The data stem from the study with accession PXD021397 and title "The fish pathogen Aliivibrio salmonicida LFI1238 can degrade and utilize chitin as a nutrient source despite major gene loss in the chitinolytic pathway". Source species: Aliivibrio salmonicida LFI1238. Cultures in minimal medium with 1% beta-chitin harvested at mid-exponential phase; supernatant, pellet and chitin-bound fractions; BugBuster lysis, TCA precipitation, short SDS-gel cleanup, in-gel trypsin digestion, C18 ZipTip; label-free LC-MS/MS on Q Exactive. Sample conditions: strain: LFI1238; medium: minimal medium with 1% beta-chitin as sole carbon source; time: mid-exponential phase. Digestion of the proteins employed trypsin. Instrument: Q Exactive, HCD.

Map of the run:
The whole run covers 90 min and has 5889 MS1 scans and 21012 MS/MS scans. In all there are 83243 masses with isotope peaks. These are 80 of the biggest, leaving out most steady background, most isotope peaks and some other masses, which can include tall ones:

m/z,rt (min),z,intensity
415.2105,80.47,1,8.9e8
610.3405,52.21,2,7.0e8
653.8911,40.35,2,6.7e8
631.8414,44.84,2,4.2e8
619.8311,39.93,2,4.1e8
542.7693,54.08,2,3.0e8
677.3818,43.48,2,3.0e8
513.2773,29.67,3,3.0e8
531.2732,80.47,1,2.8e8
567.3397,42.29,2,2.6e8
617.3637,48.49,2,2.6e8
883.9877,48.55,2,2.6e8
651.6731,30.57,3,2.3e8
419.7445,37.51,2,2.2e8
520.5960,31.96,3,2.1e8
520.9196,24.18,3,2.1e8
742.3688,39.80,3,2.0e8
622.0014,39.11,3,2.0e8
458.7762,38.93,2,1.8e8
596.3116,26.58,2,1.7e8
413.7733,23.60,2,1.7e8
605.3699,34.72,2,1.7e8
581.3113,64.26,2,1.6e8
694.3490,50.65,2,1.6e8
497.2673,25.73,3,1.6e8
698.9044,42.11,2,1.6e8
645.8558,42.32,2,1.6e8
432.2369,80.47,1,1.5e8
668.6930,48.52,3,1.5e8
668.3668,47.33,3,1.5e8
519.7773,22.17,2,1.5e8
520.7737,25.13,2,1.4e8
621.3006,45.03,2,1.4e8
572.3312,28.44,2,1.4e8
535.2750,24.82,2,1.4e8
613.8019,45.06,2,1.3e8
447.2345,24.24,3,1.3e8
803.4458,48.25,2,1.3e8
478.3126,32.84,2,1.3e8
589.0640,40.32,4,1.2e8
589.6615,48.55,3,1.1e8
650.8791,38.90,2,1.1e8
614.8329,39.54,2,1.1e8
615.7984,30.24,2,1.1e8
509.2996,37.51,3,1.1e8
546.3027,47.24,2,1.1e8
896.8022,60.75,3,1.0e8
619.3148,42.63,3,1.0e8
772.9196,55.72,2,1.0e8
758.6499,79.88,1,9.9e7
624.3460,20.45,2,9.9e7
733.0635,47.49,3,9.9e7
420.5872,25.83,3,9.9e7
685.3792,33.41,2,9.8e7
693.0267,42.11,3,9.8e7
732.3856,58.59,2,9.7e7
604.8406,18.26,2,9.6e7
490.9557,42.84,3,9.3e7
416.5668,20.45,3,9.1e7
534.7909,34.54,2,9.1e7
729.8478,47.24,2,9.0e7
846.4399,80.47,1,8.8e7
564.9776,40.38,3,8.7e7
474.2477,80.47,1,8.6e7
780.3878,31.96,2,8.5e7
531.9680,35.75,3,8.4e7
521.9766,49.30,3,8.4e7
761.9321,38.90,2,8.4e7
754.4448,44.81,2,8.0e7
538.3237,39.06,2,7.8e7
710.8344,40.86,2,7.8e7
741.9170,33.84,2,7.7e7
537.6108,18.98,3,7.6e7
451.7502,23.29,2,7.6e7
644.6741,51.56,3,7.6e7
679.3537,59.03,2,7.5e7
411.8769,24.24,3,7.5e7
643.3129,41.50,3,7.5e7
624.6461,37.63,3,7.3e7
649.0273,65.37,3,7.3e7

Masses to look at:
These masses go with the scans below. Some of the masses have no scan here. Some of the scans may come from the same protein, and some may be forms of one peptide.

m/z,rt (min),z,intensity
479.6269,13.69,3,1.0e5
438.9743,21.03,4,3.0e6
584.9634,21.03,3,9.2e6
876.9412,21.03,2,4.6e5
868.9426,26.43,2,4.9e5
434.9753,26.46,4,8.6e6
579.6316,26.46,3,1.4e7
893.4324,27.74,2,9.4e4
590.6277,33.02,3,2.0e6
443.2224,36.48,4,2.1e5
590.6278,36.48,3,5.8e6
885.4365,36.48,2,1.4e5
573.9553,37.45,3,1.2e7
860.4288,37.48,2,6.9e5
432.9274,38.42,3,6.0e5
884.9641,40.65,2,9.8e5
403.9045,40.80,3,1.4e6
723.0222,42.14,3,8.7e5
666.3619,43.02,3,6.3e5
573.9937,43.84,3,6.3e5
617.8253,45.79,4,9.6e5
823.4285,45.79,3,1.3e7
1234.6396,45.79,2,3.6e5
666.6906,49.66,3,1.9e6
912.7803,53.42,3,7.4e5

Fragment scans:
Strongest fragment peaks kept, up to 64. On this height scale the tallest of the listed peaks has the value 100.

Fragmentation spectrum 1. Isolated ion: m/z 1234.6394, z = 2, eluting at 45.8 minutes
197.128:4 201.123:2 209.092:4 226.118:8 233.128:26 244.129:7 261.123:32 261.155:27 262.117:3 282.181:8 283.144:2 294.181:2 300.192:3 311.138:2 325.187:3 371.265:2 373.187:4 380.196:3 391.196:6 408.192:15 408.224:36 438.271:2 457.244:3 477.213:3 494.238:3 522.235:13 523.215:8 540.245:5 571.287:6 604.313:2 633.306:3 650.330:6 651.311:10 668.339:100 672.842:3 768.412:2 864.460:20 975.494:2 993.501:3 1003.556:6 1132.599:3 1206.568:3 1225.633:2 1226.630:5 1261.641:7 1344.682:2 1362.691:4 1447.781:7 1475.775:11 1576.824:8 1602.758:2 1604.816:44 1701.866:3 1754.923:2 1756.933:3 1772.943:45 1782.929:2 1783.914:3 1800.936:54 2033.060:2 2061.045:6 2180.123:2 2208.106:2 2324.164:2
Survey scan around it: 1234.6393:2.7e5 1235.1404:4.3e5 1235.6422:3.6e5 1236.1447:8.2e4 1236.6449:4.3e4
Fragment annotation: 261.155 is y2 +NK; 408.224 is y3 +F; 571.287 is y4 +Y; 668.339 is y5 +P; 864.460 is y7 +PV; 993.501 is y8 +E; 201.123 is b2 +IS; 300.192 is b3 +V; 1003.556 is b9; 1132.599 is b10 +E; 1261.641 is b11 +E; 1362.691 is b12 +T; 1475.775 is b13 +L; 1604.816 is b14 +E; 1701.866 is b15 +P; 1800.936 is b16 +V; 2061.045 is b18 +PY; 2208.106 is b19 +F; 244.129 is y2-NH3; 391.196 is y3-NH3; 651.311 is y5-NH3; 975.494 is y8-H2O; 282.181 is b3-H2O; 438.271 is b5-H2O; 1344.682 is b12-H2O; 672.842 is b12-H2O(2+); 1782.929 is b16-H2O; 1783.914 is b16-NH3; 1447.781 is a13; 1576.824 is a14; 1772.943 is a16; 2033.060 is a18; 2180.123 is a19; 1225.633 is precursor-H2O(2+); 197.128 is internal PV; 233.128 is internal PY-CO; 261.123 is internal PY; 262.117 is internal FN; 283.144 is internal YF-CO; 294.181 is internal PVP; 311.138 is internal YF; 408.192 is internal PYF; 457.244 is internal PVPY; 522.235 is internal PYFN; 604.313 is internal PVPYF
Peptide call: ISVVGIYRDEETLEPVPYFNK, probability 99%
From: Uracil phosphoribosyltransferase (upp, B6EJU2)

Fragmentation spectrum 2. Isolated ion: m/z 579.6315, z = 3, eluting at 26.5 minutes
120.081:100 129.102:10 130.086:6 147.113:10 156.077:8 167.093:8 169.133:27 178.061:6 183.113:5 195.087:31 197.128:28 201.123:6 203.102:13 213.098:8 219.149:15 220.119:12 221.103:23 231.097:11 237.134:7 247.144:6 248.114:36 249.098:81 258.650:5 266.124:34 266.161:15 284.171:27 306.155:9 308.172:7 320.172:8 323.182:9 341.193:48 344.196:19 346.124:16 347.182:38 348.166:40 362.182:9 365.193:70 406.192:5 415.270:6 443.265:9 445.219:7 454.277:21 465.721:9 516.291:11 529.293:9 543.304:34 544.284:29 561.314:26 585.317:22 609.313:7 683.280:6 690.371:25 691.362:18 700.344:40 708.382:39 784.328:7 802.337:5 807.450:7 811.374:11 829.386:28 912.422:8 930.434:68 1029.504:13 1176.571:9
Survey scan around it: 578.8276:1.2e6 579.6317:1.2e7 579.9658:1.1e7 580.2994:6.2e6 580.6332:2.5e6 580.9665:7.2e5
Fragment annotation: 147.113 is y1 +K; 284.171 is y2 +H; 341.193 is y3 +G; 454.277 is y4 +I; 585.317 is y5 +M; 700.344 is y6 +D; 829.386 is y7 +E; 930.434 is y8 +T; 465.721 is y8(2+); 1029.504 is y9 +V; 1176.571 is y10 +F; 266.124 is b2 +QH; 365.193 is b3 +V; 561.314 is b5 +PV; 708.382 is b6 +F; 807.450 is b7 +V; 129.102 is y1-H2O; 130.086 is y1-NH3; 266.161 is y2-H2O; 323.182 is y3-H2O; 811.374 is y7-H2O; 406.192 is y7-H2O(2+); 912.422 is y8-H2O; 248.114 is b2-H2O; 249.098 is b2-NH3; 347.182 is b3-H2O; 348.166 is b3-NH3; 445.219 is b4-NH3; 543.304 is b5-H2O; 544.284 is b5-NH3; 690.371 is b6-H2O; 691.362 is b6-NH3; 167.093 is internal GH-CO; 169.133 is internal VP-CO; 183.113 is internal VT-H2O; 195.087 is internal GH; 197.128 is internal VP; 201.123 is internal VT; 203.102 is internal TE-CO; 219.149 is internal VF-CO; 231.097 is internal TE; 237.134 is internal HV; 247.144 is internal VF; 308.172 is internal IGH; 344.196 is internal PVF; 346.124 is internal TED; 443.265 is internal VPVF; 120.081 is imm(F)
Peptide call: QHVPVFVTEDMIGHK, probability 99%
From: Small ribosomal subunit protein uS19 (rpsS, B6EPS9)

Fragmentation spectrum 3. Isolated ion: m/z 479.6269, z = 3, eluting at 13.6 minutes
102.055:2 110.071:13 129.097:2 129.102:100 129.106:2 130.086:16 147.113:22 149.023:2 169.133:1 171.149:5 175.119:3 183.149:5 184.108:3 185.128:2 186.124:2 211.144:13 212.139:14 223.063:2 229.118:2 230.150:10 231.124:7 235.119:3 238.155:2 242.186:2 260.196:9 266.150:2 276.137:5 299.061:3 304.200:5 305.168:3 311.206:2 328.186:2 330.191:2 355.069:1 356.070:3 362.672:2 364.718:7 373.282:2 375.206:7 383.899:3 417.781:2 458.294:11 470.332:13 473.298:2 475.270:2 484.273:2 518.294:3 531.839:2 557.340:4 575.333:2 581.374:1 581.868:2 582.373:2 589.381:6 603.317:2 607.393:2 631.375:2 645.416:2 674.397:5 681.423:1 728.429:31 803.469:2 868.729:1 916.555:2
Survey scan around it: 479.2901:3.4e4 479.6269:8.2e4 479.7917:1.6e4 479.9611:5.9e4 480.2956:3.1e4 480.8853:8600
Fragment annotation: 147.113 is y1 +K; 260.196 is y2 +I; 373.282 is y3 +L; 470.332 is y4 +P; 607.393 is y5 +H; 304.200 is y5(2+); 417.781 is y7(2+) +VK; 531.839 is y9(2+) +VE; 581.374 is y10(2+) +V; 645.416 is y11(2+) +K; 276.137 is b2 +M[+15.9949]K; 375.206 is b3 +V; 603.317 is b5 +VE; 484.273 is b8(2+) +VKH; 129.102 is y1-H2O; 130.086 is y1-NH3; 242.186 is y2-H2O; 473.298 is y8-H2O(2+); 212.139 is b2-CH4SO; 311.206 is b3-CH4SO; 475.270 is b8-H2O(2+); 458.294 is precursor-CH4SO(3+); 328.186 is internal VVE; 102.055 is imm(E); 110.071 is imm(H)
Peptide call: M[+15.9949]KVVEVKHPLIK, probability 99%
From: Uracil phosphoribosyltransferase (upp, B6EJU2)

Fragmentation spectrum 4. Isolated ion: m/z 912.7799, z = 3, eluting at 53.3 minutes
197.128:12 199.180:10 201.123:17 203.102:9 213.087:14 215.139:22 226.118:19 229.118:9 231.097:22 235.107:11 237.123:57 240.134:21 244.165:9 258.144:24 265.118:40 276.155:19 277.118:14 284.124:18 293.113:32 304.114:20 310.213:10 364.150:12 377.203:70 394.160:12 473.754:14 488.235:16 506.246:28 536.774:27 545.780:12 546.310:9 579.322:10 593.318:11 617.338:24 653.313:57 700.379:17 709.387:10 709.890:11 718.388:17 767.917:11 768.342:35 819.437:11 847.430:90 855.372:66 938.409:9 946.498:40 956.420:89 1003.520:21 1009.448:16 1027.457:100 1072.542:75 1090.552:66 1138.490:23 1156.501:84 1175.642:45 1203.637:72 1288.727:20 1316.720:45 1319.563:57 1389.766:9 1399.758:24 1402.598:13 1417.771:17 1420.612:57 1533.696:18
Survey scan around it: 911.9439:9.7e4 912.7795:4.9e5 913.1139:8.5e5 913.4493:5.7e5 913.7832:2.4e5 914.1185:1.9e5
Fragment annotation: 276.155 is y2 +EK; 377.203 is y3 +T; 506.246 is y4 +E; 653.313 is y5 +F; 768.342 is y6 +D; 855.372 is y7 +S; 956.420 is y8 +T; 1027.457 is y9 +A; 1156.501 is y10 +E; 1319.563 is y11 +Y; 1420.612 is y12 +T; 1533.696 is y13 +L; 617.338 is b5; 718.388 is b6 +T; 847.430 is b7 +E; 946.498 is b8 +V; 473.754 is b8(2+); 1003.520 is b9 +G; 1090.552 is b10 +S; 545.780 is b10(2+); 1203.637 is b11 +L; 1316.720 is b12 +L; 1417.771 is b13 +T; 709.387 is b13(2+); 258.144 is y2-H2O; 488.235 is y4-H2O; 938.409 is y8-H2O; 1009.448 is y9-H2O; 1138.490 is y10-H2O; 1402.598 is y12-H2O; 700.379 is b6-H2O; 1072.542 is b10-H2O; 536.774 is b10-H2O(2+); 593.318 is b11-H2O(2+); 1399.758 is b13-H2O; 819.437 is a7; 1175.642 is a11; 1288.727 is a12; 1389.766 is a13; 197.128 is internal LT-H2O; 201.123 is internal SL; 203.102 is internal TE-CO; 213.087 is internal TE-H2O; 215.139 is internal LT; 229.118 is internal EV; 231.097 is internal TE; 237.123 is internal TY-CO; 265.118 is internal TY; 277.118 is internal FE; 293.113 is internal YE; 304.114 is internal TSD; 364.150 is internal YEA; 394.160 is internal TYE; 709.890 is b13(2+) isotope
Peptide call: FRELATEVGSLLTYEATSDFETEK, probability 99%
From: Uracil phosphoribosyltransferase (upp, B6EJU2)

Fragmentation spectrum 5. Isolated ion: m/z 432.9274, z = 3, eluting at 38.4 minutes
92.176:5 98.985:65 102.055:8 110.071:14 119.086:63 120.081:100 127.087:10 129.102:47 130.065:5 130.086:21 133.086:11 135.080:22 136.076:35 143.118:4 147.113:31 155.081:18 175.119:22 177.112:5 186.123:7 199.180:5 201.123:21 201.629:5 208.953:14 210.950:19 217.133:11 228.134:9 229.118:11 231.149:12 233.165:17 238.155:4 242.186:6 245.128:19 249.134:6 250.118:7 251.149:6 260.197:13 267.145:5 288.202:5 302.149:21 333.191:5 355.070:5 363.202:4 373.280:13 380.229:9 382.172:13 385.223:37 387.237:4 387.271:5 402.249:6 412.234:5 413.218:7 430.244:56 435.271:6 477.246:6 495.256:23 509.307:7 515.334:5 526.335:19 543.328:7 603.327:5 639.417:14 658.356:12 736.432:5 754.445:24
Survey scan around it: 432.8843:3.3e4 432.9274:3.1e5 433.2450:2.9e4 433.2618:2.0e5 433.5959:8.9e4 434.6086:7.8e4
Fragment annotation: 147.113 is y1 +K; 260.197 is y2 +L; 373.280 is y3 +L; 526.335 is y4 +H[+15.9949]; 639.417 is y5 +L; 754.445 is y6 +D; 186.123 is b2 +KG; 430.244 is b4 +PF; 543.328 is b5 +I; 658.356 is b6 +D; 129.102 is y1-H2O; 130.086 is y1-NH3; 242.186 is y2-H2O; 509.307 is y4-NH3; 736.432 is y6-H2O; 133.086 is b3-H2O(2+); 412.234 is b4-H2O; 413.218 is b4-NH3; 402.249 is a4; 515.334 is a5; 302.149 is internal GPF; 380.229 is internal LH[+15.9949]L; 382.172 is internal DLH[+15.9949]; 495.256 is internal IDLH[+15.9949]; 110.071 is imm(H); 120.081 is imm(F)
Peptide call: KGPFIDLH[+15.9949]LLK, probability 90%
From: Small ribosomal subunit protein uS19 (rpsS, B6EPS9)

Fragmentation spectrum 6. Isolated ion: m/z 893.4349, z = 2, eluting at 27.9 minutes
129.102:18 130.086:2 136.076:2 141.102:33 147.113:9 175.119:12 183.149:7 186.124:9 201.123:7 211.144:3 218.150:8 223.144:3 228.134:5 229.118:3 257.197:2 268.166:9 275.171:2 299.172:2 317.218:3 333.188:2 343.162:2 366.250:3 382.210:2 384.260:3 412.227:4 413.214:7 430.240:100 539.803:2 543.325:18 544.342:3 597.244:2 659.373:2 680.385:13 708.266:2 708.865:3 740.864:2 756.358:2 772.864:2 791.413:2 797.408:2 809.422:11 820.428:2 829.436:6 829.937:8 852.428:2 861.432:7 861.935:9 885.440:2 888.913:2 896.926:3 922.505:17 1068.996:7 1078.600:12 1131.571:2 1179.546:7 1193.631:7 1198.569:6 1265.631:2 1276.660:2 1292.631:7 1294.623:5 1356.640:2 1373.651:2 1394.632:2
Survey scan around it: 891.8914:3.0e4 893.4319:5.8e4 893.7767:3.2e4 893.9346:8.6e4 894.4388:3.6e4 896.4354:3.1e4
Fragment annotation: 175.119 is y1 +R; 333.188 is y3 +SA; 430.240 is y4 +P; 543.325 is y5 +I; 680.385 is y6 +H; 809.422 is y7 +E; 922.505 is y8 +L; 1078.600 is y10 +GV; 539.803 is y10(2+); 1193.631 is y11 +D; 772.864 is y14(2+) +GM[+15.9949]M[+15.9949]; 299.172 is b4; 708.266 is b7 +M[+15.9949]M[+15.9949]D; 1356.640 is b13; 412.227 is y4-H2O; 413.214 is y4-NH3; 791.413 is y7-H2O; 1276.660 is y12-CH4SO; 740.864 is y14-CH4SO(2+); 382.210 is b5-CH4SO; 1179.546 is b12-CH4SO; 1292.631 is b13-CH4SO; 861.432 is precursor-CH4SO(2+); 183.149 is internal IP-CO; 211.144 is internal IP; 228.134 is internal GLG; 861.935 is precursor-CH4SO(2+) isotope
Peptide call: AGLGM[+15.9949]M[+15.9949]DGVLEHIPSAR, probability 99%
From: Uracil phosphoribosyltransferase (upp, B6EJU2)

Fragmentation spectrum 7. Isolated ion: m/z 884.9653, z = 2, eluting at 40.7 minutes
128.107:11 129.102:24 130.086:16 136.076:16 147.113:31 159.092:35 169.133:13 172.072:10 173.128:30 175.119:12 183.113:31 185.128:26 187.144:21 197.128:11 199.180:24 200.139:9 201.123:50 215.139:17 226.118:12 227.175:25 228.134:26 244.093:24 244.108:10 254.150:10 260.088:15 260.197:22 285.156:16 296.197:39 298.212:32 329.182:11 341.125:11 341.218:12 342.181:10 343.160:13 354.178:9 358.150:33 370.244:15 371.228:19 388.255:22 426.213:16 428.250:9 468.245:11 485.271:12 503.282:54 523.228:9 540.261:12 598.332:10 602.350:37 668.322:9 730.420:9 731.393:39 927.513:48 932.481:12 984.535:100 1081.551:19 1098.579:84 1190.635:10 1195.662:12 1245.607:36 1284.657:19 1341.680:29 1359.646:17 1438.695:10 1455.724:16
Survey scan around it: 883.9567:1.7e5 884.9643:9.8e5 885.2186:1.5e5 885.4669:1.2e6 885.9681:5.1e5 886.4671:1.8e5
Fragment annotation: 147.113 is y1 +K; 260.197 is y2 +I; 388.255 is y3 +Q; 503.282 is y4 +D; 602.350 is y5 +V; 731.393 is y6 +E; 927.513 is y8 +PV; 984.535 is y9 +G; 1098.579 is y10 +N; 1284.657 is y11 +W; 1341.680 is y12 +G; 1455.724 is y13 +N; 201.123 is b2 +VT; 428.250 is b4 +IN; 485.271 is b5 +G; 129.102 is y1-H2O; 130.086 is y1-NH3; 370.244 is y3-H2O; 371.228 is y3-NH3; 1081.551 is y10-NH3; 1438.695 is y13-NH3; 183.113 is b2-H2O; 296.197 is b3-H2O; 468.245 is b5-NH3; 173.128 is a2; 169.133 is internal PV-CO; 172.072 is internal NG; 187.144 is internal TI-CO; 197.128 is internal PV; 200.139 is internal IN-CO; 215.139 is internal TI; 228.134 is internal IN; 244.093 is internal DQ; 244.108 is internal GW; 254.150 is internal GPV; 285.156 is internal ING; 329.182 is internal TIN; 343.160 is internal VDQ; 358.150 is internal NGW; 668.322 is internal PVEVDQ; 159.092 is imm(W)
Peptide call: VTINGWNGPVEVDQIK, probability 99%
From: Uracil phosphoribosyltransferase (upp, B6EJU2)

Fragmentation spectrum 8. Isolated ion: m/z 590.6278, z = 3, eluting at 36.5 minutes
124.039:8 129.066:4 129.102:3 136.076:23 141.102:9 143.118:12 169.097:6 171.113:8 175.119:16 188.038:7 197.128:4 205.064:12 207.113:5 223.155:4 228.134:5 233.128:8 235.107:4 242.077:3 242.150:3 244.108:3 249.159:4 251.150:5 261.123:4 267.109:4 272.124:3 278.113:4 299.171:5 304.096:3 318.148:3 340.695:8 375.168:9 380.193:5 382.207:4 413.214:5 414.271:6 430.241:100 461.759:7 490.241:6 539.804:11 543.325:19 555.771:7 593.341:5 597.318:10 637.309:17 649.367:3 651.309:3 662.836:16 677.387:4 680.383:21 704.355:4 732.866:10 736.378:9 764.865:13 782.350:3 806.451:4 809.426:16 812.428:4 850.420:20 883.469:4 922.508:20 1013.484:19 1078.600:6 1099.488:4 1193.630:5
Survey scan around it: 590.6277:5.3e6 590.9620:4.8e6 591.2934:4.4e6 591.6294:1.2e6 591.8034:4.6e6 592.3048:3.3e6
Against scan 6, the neutral mass is about 15.99 Da lighter. The peaks in common include that scan's y4, y5, y6, y7, y8, y10, y10(2+) and y11. Moved by the same mass, divided by the ion's charge: that scan's y14(2+) to 764.865.
Fragment annotation: 175.119 is y1 +R; 430.241 is y4 +PSA; 543.325 is y5 +I; 680.383 is y6 +H; 340.695 is y6(2+); 809.426 is y7 +E; 922.508 is y8 +L; 461.759 is y8(2+); 1078.600 is y10 +GV; 539.804 is y10(2+); 1193.630 is y11 +D; 597.318 is y11(2+); 662.836 is y12(2+) +M; 764.865 is y14(2+) +GM[+15.9949]; 129.066 is b2 +AG; 242.150 is b3 +L; 299.171 is b4 +G; 413.214 is y4-NH3; 207.113 is y4-NH3(2+); 732.866 is y14-CH4SO(2+); 382.207 is b5-CH4SO; 143.118 is internal GL-CO; 171.113 is internal GL; 205.064 is internal GM[+15.9949]; 223.155 is internal HI-CO; 228.134 is internal GLG; 251.150 is internal HI; 267.109 is internal EH; 272.124 is internal DGV; 304.096 is internal MDG; 318.148 is internal LGM[+15.9949]; 375.168 is internal GLGM[+15.9949]; 380.193 is internal LEH
Peptide call: AGLGM[+15.9949]MDGVLEHIPSAR, probability 95%
From: Uracil phosphoribosyltransferase (upp, B6EJU2)

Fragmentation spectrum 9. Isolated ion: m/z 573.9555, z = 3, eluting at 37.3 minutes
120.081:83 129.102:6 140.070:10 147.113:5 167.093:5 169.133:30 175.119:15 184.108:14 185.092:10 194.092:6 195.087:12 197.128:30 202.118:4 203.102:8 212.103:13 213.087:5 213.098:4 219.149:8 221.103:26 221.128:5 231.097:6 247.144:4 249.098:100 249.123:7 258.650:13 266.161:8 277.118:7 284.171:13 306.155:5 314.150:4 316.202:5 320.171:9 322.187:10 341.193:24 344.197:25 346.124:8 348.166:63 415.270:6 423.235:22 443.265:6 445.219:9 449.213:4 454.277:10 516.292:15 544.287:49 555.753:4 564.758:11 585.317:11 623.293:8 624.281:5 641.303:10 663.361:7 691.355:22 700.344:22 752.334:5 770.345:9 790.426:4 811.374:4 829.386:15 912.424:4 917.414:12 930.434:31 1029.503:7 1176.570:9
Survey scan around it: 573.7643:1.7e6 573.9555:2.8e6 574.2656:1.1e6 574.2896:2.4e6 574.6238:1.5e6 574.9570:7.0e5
Against scan 2, the neutral mass is about 17.03 Da lighter. Recurring here: scan 2's y3, y4, y5, y6, y7, y8, y9 and y10. Shifted by that mass: that scan's b2 to 249.098, b3 to 348.166, b5 to 544.287, b6 to 691.355, b7 to 790.426.
Fragment annotation: 147.113 is y1 +K; 284.171 is y2 +H; 341.193 is y3 +G; 454.277 is y4 +I; 585.317 is y5 +M; 700.344 is y6 +D; 829.386 is y7 +E; 930.434 is y8 +T; 1029.503 is y9 +V; 1176.570 is y10 +F; 249.098 is b2 +[-17.0265]-QH; 348.166 is b3 +V; 445.219 is b4 +P; 544.287 is b5 +V; 691.355 is b6 +F; 790.426 is b7 +V; 129.102 is y1-H2O; 266.161 is y2-H2O; 811.374 is y7-H2O; 912.424 is y8-H2O; 221.103 is a2; 320.171 is a3; 516.292 is a5; 663.361 is a6; 167.093 is internal GH-CO; 169.133 is internal VP-CO; 195.087 is internal GH; 197.128 is internal VP; 203.102 is internal TE-CO; 213.087 is internal TE-H2O; 219.149 is internal VF-CO; 231.097 is internal TE; 247.144 is internal VF; 344.197 is internal PVF; 346.124 is internal TED; 443.265 is internal VPVF; 120.081 is imm(F)
Peptide call: [-17.0265]-QHVPVFVTEDMIGHK, probability 99%
From: Small ribosomal subunit protein uS19 (rpsS, B6EPS9)

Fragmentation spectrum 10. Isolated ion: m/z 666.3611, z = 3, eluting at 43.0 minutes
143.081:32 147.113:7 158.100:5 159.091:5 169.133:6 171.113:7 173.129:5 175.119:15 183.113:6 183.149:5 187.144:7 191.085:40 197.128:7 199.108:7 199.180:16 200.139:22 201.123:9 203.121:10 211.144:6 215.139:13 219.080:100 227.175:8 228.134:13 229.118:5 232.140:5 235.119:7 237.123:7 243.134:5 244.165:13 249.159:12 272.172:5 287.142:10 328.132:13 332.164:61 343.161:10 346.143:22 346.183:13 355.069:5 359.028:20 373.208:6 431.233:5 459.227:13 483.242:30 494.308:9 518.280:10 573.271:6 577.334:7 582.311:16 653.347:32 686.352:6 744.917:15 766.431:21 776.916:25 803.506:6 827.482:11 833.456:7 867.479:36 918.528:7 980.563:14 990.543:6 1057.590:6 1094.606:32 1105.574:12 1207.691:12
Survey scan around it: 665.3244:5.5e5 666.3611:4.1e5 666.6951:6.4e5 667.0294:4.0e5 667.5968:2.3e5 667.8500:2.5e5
Fragment annotation: 175.119 is y1 +R; 232.140 is y2 +G; 346.183 is y3 +N; 483.242 is y4 +H; 582.311 is y5 +V; 653.347 is y6 +A; 766.431 is y7 +I; 867.479 is y8 +T; 980.563 is y9 +L; 1094.606 is y10 +N; 1207.691 is y11 +I; 776.916 is y14(2+) +PTM[+15.9949]; 833.456 is y15(2+) +I; 219.080 is b2 +SM; 332.164 is b3 +I; 744.917 is y14-CH4SO(2+); 191.085 is a2; 171.113 is internal AV; 183.149 is internal IP-CO; 187.144 is internal LT-CO; 197.128 is internal LT-H2O; 199.108 is internal PT; 199.180 is internal II-CO; 200.139 is internal IN-CO; 211.144 is internal IP; 215.139 is internal LT; 227.175 is internal II; 228.134 is internal IN; 328.132 is internal PTM[+15.9949]-H2O; 346.143 is internal PTM[+15.9949]; 459.227 is internal IPTM[+15.9949]; 573.271 is internal PTM[+15.9949]IN; 686.352 is internal PTM[+15.9949]INL
Peptide call: SMIIPTM[+15.9949]INLTIAVHNGR, probability 99%
From: Small ribosomal subunit protein uS19 (rpsS, B6EPS9)

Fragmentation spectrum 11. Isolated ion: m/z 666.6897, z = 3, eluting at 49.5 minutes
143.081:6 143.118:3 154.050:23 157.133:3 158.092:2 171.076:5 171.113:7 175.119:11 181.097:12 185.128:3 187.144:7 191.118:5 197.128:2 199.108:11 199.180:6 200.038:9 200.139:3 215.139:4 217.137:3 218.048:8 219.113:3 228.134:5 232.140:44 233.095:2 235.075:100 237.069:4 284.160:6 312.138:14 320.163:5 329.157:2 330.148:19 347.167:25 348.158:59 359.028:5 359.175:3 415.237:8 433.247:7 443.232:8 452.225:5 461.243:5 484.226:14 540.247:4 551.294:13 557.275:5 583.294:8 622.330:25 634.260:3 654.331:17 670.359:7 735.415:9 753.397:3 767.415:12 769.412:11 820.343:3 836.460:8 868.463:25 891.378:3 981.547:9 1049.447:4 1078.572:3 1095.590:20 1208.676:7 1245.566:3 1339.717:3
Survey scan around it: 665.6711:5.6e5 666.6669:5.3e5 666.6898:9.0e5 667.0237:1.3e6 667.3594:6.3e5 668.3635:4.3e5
Relative to scan 10, this peptide measures about 0.99 Da heavier. Shared peaks include that scan's y1 and y2. Moved by the same mass: scan 10's y3 to 347.167, y4 to 484.226, y5 to 583.294, y6 to 654.331, y7 to 767.415.
Fragment annotation: 175.119 is y1 +R; 232.140 is y2 +G; 347.167 is y3 +N[+0.9840]; 484.226 is y4 +H; 583.294 is y5 +V; 654.331 is y6 +A; 767.415 is y7 +I; 868.463 is y8 +T; 981.547 is y9 +L; 1095.590 is y10 +N; 1208.676 is y11 +I; 1339.717 is y12 +M; 670.359 is y12(2+); 769.412 is y14(2+) +PT; 235.075 is b2 +SM[+15.9949]; 348.158 is b3 +I; 461.243 is b4 +I; 158.092 is y1-NH3; 329.157 is y3-H2O; 1078.572 is y10-NH3; 171.076 is b2-CH4SO; 284.160 is b3-CH4SO; 330.148 is b3-H2O; 443.232 is b4-H2O; 320.163 is a3; 433.247 is a4; 143.118 is internal AV-CO; 157.133 is internal IA-CO; 171.113 is internal AV; 181.097 is internal PT-H2O; 185.128 is internal IA; 187.144 is internal LT-CO; 197.128 is internal LT-H2O; 199.108 is internal PT; 200.139 is internal IN-CO; 215.139 is internal LT; 228.134 is internal IN; 233.095 is internal TM; 359.175 is internal MIN; 557.275 is internal PTMIN
Peptide call: SM[+15.9949]IIPTMINLTIAVHN[+0.9840]GR, probability 99%
From: Small ribosomal subunit protein uS19 (rpsS, B6EPS9)

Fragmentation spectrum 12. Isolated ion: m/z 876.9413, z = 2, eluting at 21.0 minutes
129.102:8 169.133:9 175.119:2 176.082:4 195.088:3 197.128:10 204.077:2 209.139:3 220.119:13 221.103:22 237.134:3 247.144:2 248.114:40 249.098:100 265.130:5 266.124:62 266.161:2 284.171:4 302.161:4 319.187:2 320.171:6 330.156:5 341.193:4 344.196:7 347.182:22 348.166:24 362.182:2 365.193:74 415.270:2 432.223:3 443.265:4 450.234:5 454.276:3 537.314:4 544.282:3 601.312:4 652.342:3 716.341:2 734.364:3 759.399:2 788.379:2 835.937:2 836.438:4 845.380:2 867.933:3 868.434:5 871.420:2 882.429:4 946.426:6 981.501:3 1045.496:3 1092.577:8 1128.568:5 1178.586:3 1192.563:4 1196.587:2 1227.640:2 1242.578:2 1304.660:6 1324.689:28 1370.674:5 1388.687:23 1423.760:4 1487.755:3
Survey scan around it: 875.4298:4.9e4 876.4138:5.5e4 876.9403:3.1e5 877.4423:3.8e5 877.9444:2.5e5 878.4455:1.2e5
Relative to scan 2, this peptide measures about 16.00 Da heavier. Recurring here: scan 2's b2, b3, y2, y3 and y4. Shifted by that mass: scan 2's y5 to 601.312, y6 to 716.341, y7 to 845.380, y8 to 946.426, y9 to 1045.496.
Fragment annotation: 284.171 is y2 +HK; 341.193 is y3 +G; 454.276 is y4 +I; 601.312 is y5 +M[+15.9949]; 716.341 is y6 +D; 845.380 is y7 +E; 946.426 is y8 +T; 1045.496 is y9 +V; 1192.563 is y10 +F; 1388.687 is y12 +PV; 1487.755 is y13 +V; 266.124 is b2 +QH; 365.193 is b3 +V; 129.102 is y1-H2O; 266.161 is y2-H2O; 537.314 is y5-CH4SO; 652.342 is y6-CH4SO; 882.429 is y8-CH4SO; 981.501 is y9-CH4SO; 1128.568 is y10-CH4SO; 1227.640 is y11-CH4SO; 1324.689 is y12-CH4SO; 1370.674 is y12-H2O; 1423.760 is y13-CH4SO; 248.114 is b2-H2O; 249.098 is b2-NH3; 347.182 is b3-H2O; 348.166 is b3-NH3; 544.282 is b5-NH3; 867.933 is precursor-H2O(2+); 868.434 is precursor-NH3(2+); 169.133 is internal VP-CO; 195.088 is internal GH; 197.128 is internal VP; 209.139 is internal HV-CO; 237.134 is internal HV; 247.144 is internal VF; 344.196 is internal PVF; 443.265 is internal VPVF
Peptide call: QHVPVFVTEDM[+15.9949]IGHK, probability 99%
From: Small ribosomal subunit protein uS19 (rpsS, B6EPS9)

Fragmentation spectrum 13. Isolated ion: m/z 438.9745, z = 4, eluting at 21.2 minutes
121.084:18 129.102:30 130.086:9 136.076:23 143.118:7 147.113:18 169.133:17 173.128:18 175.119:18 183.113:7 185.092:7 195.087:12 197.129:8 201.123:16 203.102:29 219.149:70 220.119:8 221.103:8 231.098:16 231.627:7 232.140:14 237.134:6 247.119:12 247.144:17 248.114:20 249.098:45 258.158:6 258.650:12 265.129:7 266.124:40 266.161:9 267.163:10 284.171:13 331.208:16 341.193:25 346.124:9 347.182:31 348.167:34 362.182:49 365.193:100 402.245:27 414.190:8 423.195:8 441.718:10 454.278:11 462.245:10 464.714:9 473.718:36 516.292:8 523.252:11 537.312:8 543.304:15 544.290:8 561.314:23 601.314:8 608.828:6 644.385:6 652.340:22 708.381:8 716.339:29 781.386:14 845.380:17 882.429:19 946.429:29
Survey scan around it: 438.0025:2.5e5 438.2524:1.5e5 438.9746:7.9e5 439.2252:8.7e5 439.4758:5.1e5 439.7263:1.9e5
Same neutral mass as scan 12, at another charge and at about the same time. Recurring here: that scan's b3, y2, y3, y4, y5, y6, y7 and y8.
Fragment annotation: 147.113 is y1 +K; 284.171 is y2 +H; 341.193 is y3 +G; 454.278 is y4 +I; 601.314 is y5 +M[+15.9949]; 716.339 is y6 +D; 845.380 is y7 +E; 423.195 is y7(2+); 946.429 is y8 +T; 473.718 is y8(2+); 523.252 is y9(2+) +V; 266.124 is b2 +QH; 365.193 is b3 +V; 462.245 is b4 +P; 231.627 is b4(2+); 561.314 is b5 +V; 708.381 is b6 +F; 129.102 is y1-H2O; 130.086 is y1-NH3; 266.161 is y2-H2O; 537.312 is y5-CH4SO; 652.340 is y6-CH4SO; 781.386 is y7-CH4SO; 414.190 is y7-H2O(2+); 882.429 is y8-CH4SO; 441.718 is y8-CH4SO(2+); 464.714 is y8-H2O(2+); 248.114 is b2-H2O; 249.098 is b2-NH3; 347.182 is b3-H2O; 348.167 is b3-NH3; 543.304 is b5-H2O; 544.290 is b5-NH3; 169.133 is internal VP-CO; 173.128 is internal VT-CO; 183.113 is internal VT-H2O; 195.087 is internal GH; 197.129 is internal VP; 201.123 is internal VT; 203.102 is internal TE-CO; 219.149 is internal VF-CO; 231.098 is internal TE; 237.134 is internal HV; 247.144 is internal VF; 346.124 is internal TED
Peptide call: QHVPVFVTEDM[+15.9949]IGHK, probability 99%
From: Small ribosomal subunit protein uS19 (rpsS, B6EPS9)

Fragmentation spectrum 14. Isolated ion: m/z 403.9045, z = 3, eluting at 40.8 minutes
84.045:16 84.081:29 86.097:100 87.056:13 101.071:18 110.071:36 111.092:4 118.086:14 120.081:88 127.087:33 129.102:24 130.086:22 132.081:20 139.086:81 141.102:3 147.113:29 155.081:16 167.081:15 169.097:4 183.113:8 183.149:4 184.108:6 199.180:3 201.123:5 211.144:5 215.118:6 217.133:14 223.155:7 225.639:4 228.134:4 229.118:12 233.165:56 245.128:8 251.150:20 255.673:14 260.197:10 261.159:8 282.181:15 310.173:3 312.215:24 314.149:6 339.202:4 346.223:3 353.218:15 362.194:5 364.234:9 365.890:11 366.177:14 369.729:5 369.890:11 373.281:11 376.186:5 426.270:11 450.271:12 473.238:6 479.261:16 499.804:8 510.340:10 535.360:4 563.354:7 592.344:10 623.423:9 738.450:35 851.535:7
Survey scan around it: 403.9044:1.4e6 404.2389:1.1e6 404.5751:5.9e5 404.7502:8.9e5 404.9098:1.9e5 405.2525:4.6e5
Compared with scan 5, the neutral mass is about 87.07 Da lighter. Shared peaks include scan 5's y1, y2 and y3.
Fragment annotation: 147.113 is y1 +K; 260.197 is y2 +L; 373.281 is y3 +L; 510.340 is y4 +H; 255.673 is y4(2+); 623.423 is y5 +L; 312.215 is y5(2+); 738.450 is y6 +D; 369.729 is y6(2+); 851.535 is y7 +I; 426.270 is y7(2+); 499.804 is y8(2+) +F; 365.890 is y9(3+) +P; 129.102 is y1-H2O; 130.086 is y1-NH3; 87.056 is a1; 184.108 is a2; 201.123 is internal ID-CO; 217.133 is internal PF-CO; 223.155 is internal LH-CO; 229.118 is internal ID; 233.165 is internal FI-CO; 245.128 is internal PF; 251.150 is internal LH; 261.159 is internal FI; 364.234 is internal LHL; 366.177 is internal DLH; 376.186 is internal FID; 473.238 is internal PFID; 479.261 is internal IDLH; 84.081 is imm(K-NH3); 86.097 is imm(L/I); 110.071 is imm(H); 120.081 is imm(F)
Peptide call: [+57.0215]-GPFIDLHLLK, probability 70%
From: Small ribosomal subunit protein uS19 (rpsS, B6EPS9), if the peptide is right

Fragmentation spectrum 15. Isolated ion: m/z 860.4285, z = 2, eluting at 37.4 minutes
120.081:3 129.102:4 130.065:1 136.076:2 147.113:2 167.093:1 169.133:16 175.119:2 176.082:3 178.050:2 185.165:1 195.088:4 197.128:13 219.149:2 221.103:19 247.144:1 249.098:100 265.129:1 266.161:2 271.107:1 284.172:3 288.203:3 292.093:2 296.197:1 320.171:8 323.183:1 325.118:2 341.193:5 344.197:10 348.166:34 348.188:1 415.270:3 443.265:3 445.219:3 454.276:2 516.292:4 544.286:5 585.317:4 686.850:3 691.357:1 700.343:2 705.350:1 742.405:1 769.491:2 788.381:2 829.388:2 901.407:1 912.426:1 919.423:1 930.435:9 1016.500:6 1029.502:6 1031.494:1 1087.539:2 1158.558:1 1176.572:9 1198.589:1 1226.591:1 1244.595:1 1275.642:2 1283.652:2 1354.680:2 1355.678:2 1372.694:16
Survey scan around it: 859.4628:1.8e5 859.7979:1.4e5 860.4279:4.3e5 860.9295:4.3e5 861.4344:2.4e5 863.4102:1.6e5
Same neutral mass as scan 9, in a different charge state and at about the same time. The peaks in common include scan 9's y3, y4, y5, y6, y7, y8, y9 and y10.
Fragment annotation: 147.113 is y1 +K; 284.172 is y2 +H; 341.193 is y3 +G; 454.276 is y4 +I; 585.317 is y5 +M; 700.343 is y6 +D; 829.388 is y7 +E; 930.435 is y8 +T; 1029.502 is y9 +V; 1176.572 is y10 +F; 1275.642 is y11 +V; 1372.694 is y12 +P; 686.850 is y12(2+); 249.098 is b2 +[-17.0265]-QH; 348.166 is b3 +V; 445.219 is b4 +P; 544.286 is b5 +V; 691.357 is b6 +F; 129.102 is y1-H2O; 266.161 is y2-H2O; 323.183 is y3-H2O; 912.426 is y8-H2O; 1158.558 is y10-H2O; 1354.680 is y12-H2O; 1355.678 is y12-NH3; 221.103 is a2; 320.171 is a3; 516.292 is a5; 167.093 is internal GH-CO; 169.133 is internal VP-CO; 195.088 is internal GH; 197.128 is internal VP; 219.149 is internal VF-CO; 247.144 is internal VF; 296.197 is internal VPV; 344.197 is internal PVF; 443.265 is internal VPVF; 120.081 is imm(F)
Peptide call: [-17.0265]-QHVPVFVTEDMIGHK, probability 99%
From: Small ribosomal subunit protein uS19 (rpsS, B6EPS9)

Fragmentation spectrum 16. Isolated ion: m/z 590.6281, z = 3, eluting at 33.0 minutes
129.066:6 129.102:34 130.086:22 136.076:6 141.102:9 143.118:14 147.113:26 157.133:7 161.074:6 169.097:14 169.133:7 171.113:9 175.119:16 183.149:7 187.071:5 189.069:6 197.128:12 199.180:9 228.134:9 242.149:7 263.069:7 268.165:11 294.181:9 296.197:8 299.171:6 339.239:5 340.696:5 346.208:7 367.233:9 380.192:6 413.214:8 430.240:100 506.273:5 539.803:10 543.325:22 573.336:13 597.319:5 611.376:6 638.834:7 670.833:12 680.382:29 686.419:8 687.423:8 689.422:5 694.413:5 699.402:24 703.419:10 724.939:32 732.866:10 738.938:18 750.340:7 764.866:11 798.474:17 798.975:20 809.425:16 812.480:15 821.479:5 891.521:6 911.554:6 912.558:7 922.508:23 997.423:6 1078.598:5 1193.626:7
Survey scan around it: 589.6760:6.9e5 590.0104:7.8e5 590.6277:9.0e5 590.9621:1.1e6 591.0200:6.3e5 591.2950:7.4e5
Same precursor as scan 8, but 3 min earlier. A modification may sit on another residue here, which would move the fragments between the two sites. The peaks in common include scan 8's y6(2+), y7, y8, y10, y10(2+), y11, y11(2+) and y14(2+).
Fragment annotation: 175.119 is y1 +R; 430.240 is y4 +PSA; 543.325 is y5 +I; 680.382 is y6 +H; 340.696 is y6(2+); 809.425 is y7 +E; 922.508 is y8 +L; 1078.598 is y10 +GV; 539.803 is y10(2+); 1193.626 is y11 +D; 597.319 is y11(2+); 764.866 is y14(2+) +GMM[+15.9949]; 129.066 is b2 +AG; 242.149 is b3 +L; 299.171 is b4 +G; 413.214 is y4-NH3; 732.866 is y14-CH4SO(2+); 228.134 is internal GLG; 380.192 is internal LEH
Peptide call: AGLGMM[+15.9949]DGVLEHIPSAR, probability 90% / AGLGM[+15.9949]MDGVLEHIPSAR, probability 5%
From: Uracil phosphoribosyltransferase (upp, B6EJU2)

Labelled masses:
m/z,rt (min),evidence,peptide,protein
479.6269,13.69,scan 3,M[+15.9949]KVVEVKHPLIK,upp
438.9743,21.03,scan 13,QHVPVFVTEDM[+15.9949]IGHK,rpsS
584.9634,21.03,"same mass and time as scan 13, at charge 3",QHVPVFVTEDM[+15.9949]IGHK,rpsS
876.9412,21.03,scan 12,QHVPVFVTEDM[+15.9949]IGHK,rpsS
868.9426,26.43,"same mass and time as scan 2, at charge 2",QHVPVFVTEDMIGHK,rpsS
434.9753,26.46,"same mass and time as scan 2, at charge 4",QHVPVFVTEDMIGHK,rpsS
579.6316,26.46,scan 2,QHVPVFVTEDMIGHK,rpsS
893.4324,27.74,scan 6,AGLGM[+15.9949]M[+15.9949]DGVLEHIPSAR,upp
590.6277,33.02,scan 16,AGLGMM[+15.9949]DGVLEHIPSAR (site uncertain),upp
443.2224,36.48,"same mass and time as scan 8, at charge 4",AGLGM[+15.9949]MDGVLEHIPSAR,upp
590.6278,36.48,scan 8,AGLGM[+15.9949]MDGVLEHIPSAR,upp
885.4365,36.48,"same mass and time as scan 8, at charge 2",AGLGM[+15.9949]MDGVLEHIPSAR,upp
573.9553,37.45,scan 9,[-17.0265]-QHVPVFVTEDMIGHK,rpsS
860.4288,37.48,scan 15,[-17.0265]-QHVPVFVTEDMIGHK,rpsS
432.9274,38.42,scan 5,KGPFIDLH[+15.9949]LLK,rpsS
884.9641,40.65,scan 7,VTINGWNGPVEVDQIK,upp
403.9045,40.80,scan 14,[+57.0215]-GPFIDLHLLK (uncertain),"rpsS, if the peptide is right"
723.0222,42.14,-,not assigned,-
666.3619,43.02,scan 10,SMIIPTM[+15.9949]INLTIAVHNGR,rpsS
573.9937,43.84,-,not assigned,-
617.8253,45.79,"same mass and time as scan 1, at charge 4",ISVVGIYRDEETLEPVPYFNK,upp
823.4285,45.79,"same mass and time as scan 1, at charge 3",ISVVGIYRDEETLEPVPYFNK,upp
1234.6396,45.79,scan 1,ISVVGIYRDEETLEPVPYFNK,upp
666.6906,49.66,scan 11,SM[+15.9949]IIPTMINLTIAVHN[+0.9840]GR,rpsS
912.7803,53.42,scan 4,FRELATEVGSLLTYEATSDFETEK,upp

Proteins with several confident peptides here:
- Scans 1, 3, 4, 6, 7, 8 and 16: 5 peptides of Uracil phosphoribosyltransferase (upp, B6EJU2). These scans cover residues 1-12, 28-67 and 79-116 of its 208 residues.
- Scans 2, 5, 9, 10, 11, 12, 13 and 15: 3 peptides of Small ribosomal subunit protein uS19 (rpsS, B6EPS9). These scans cover residues 7-17 and 38-70 of its 92 residues. Scan 14 may belong here too.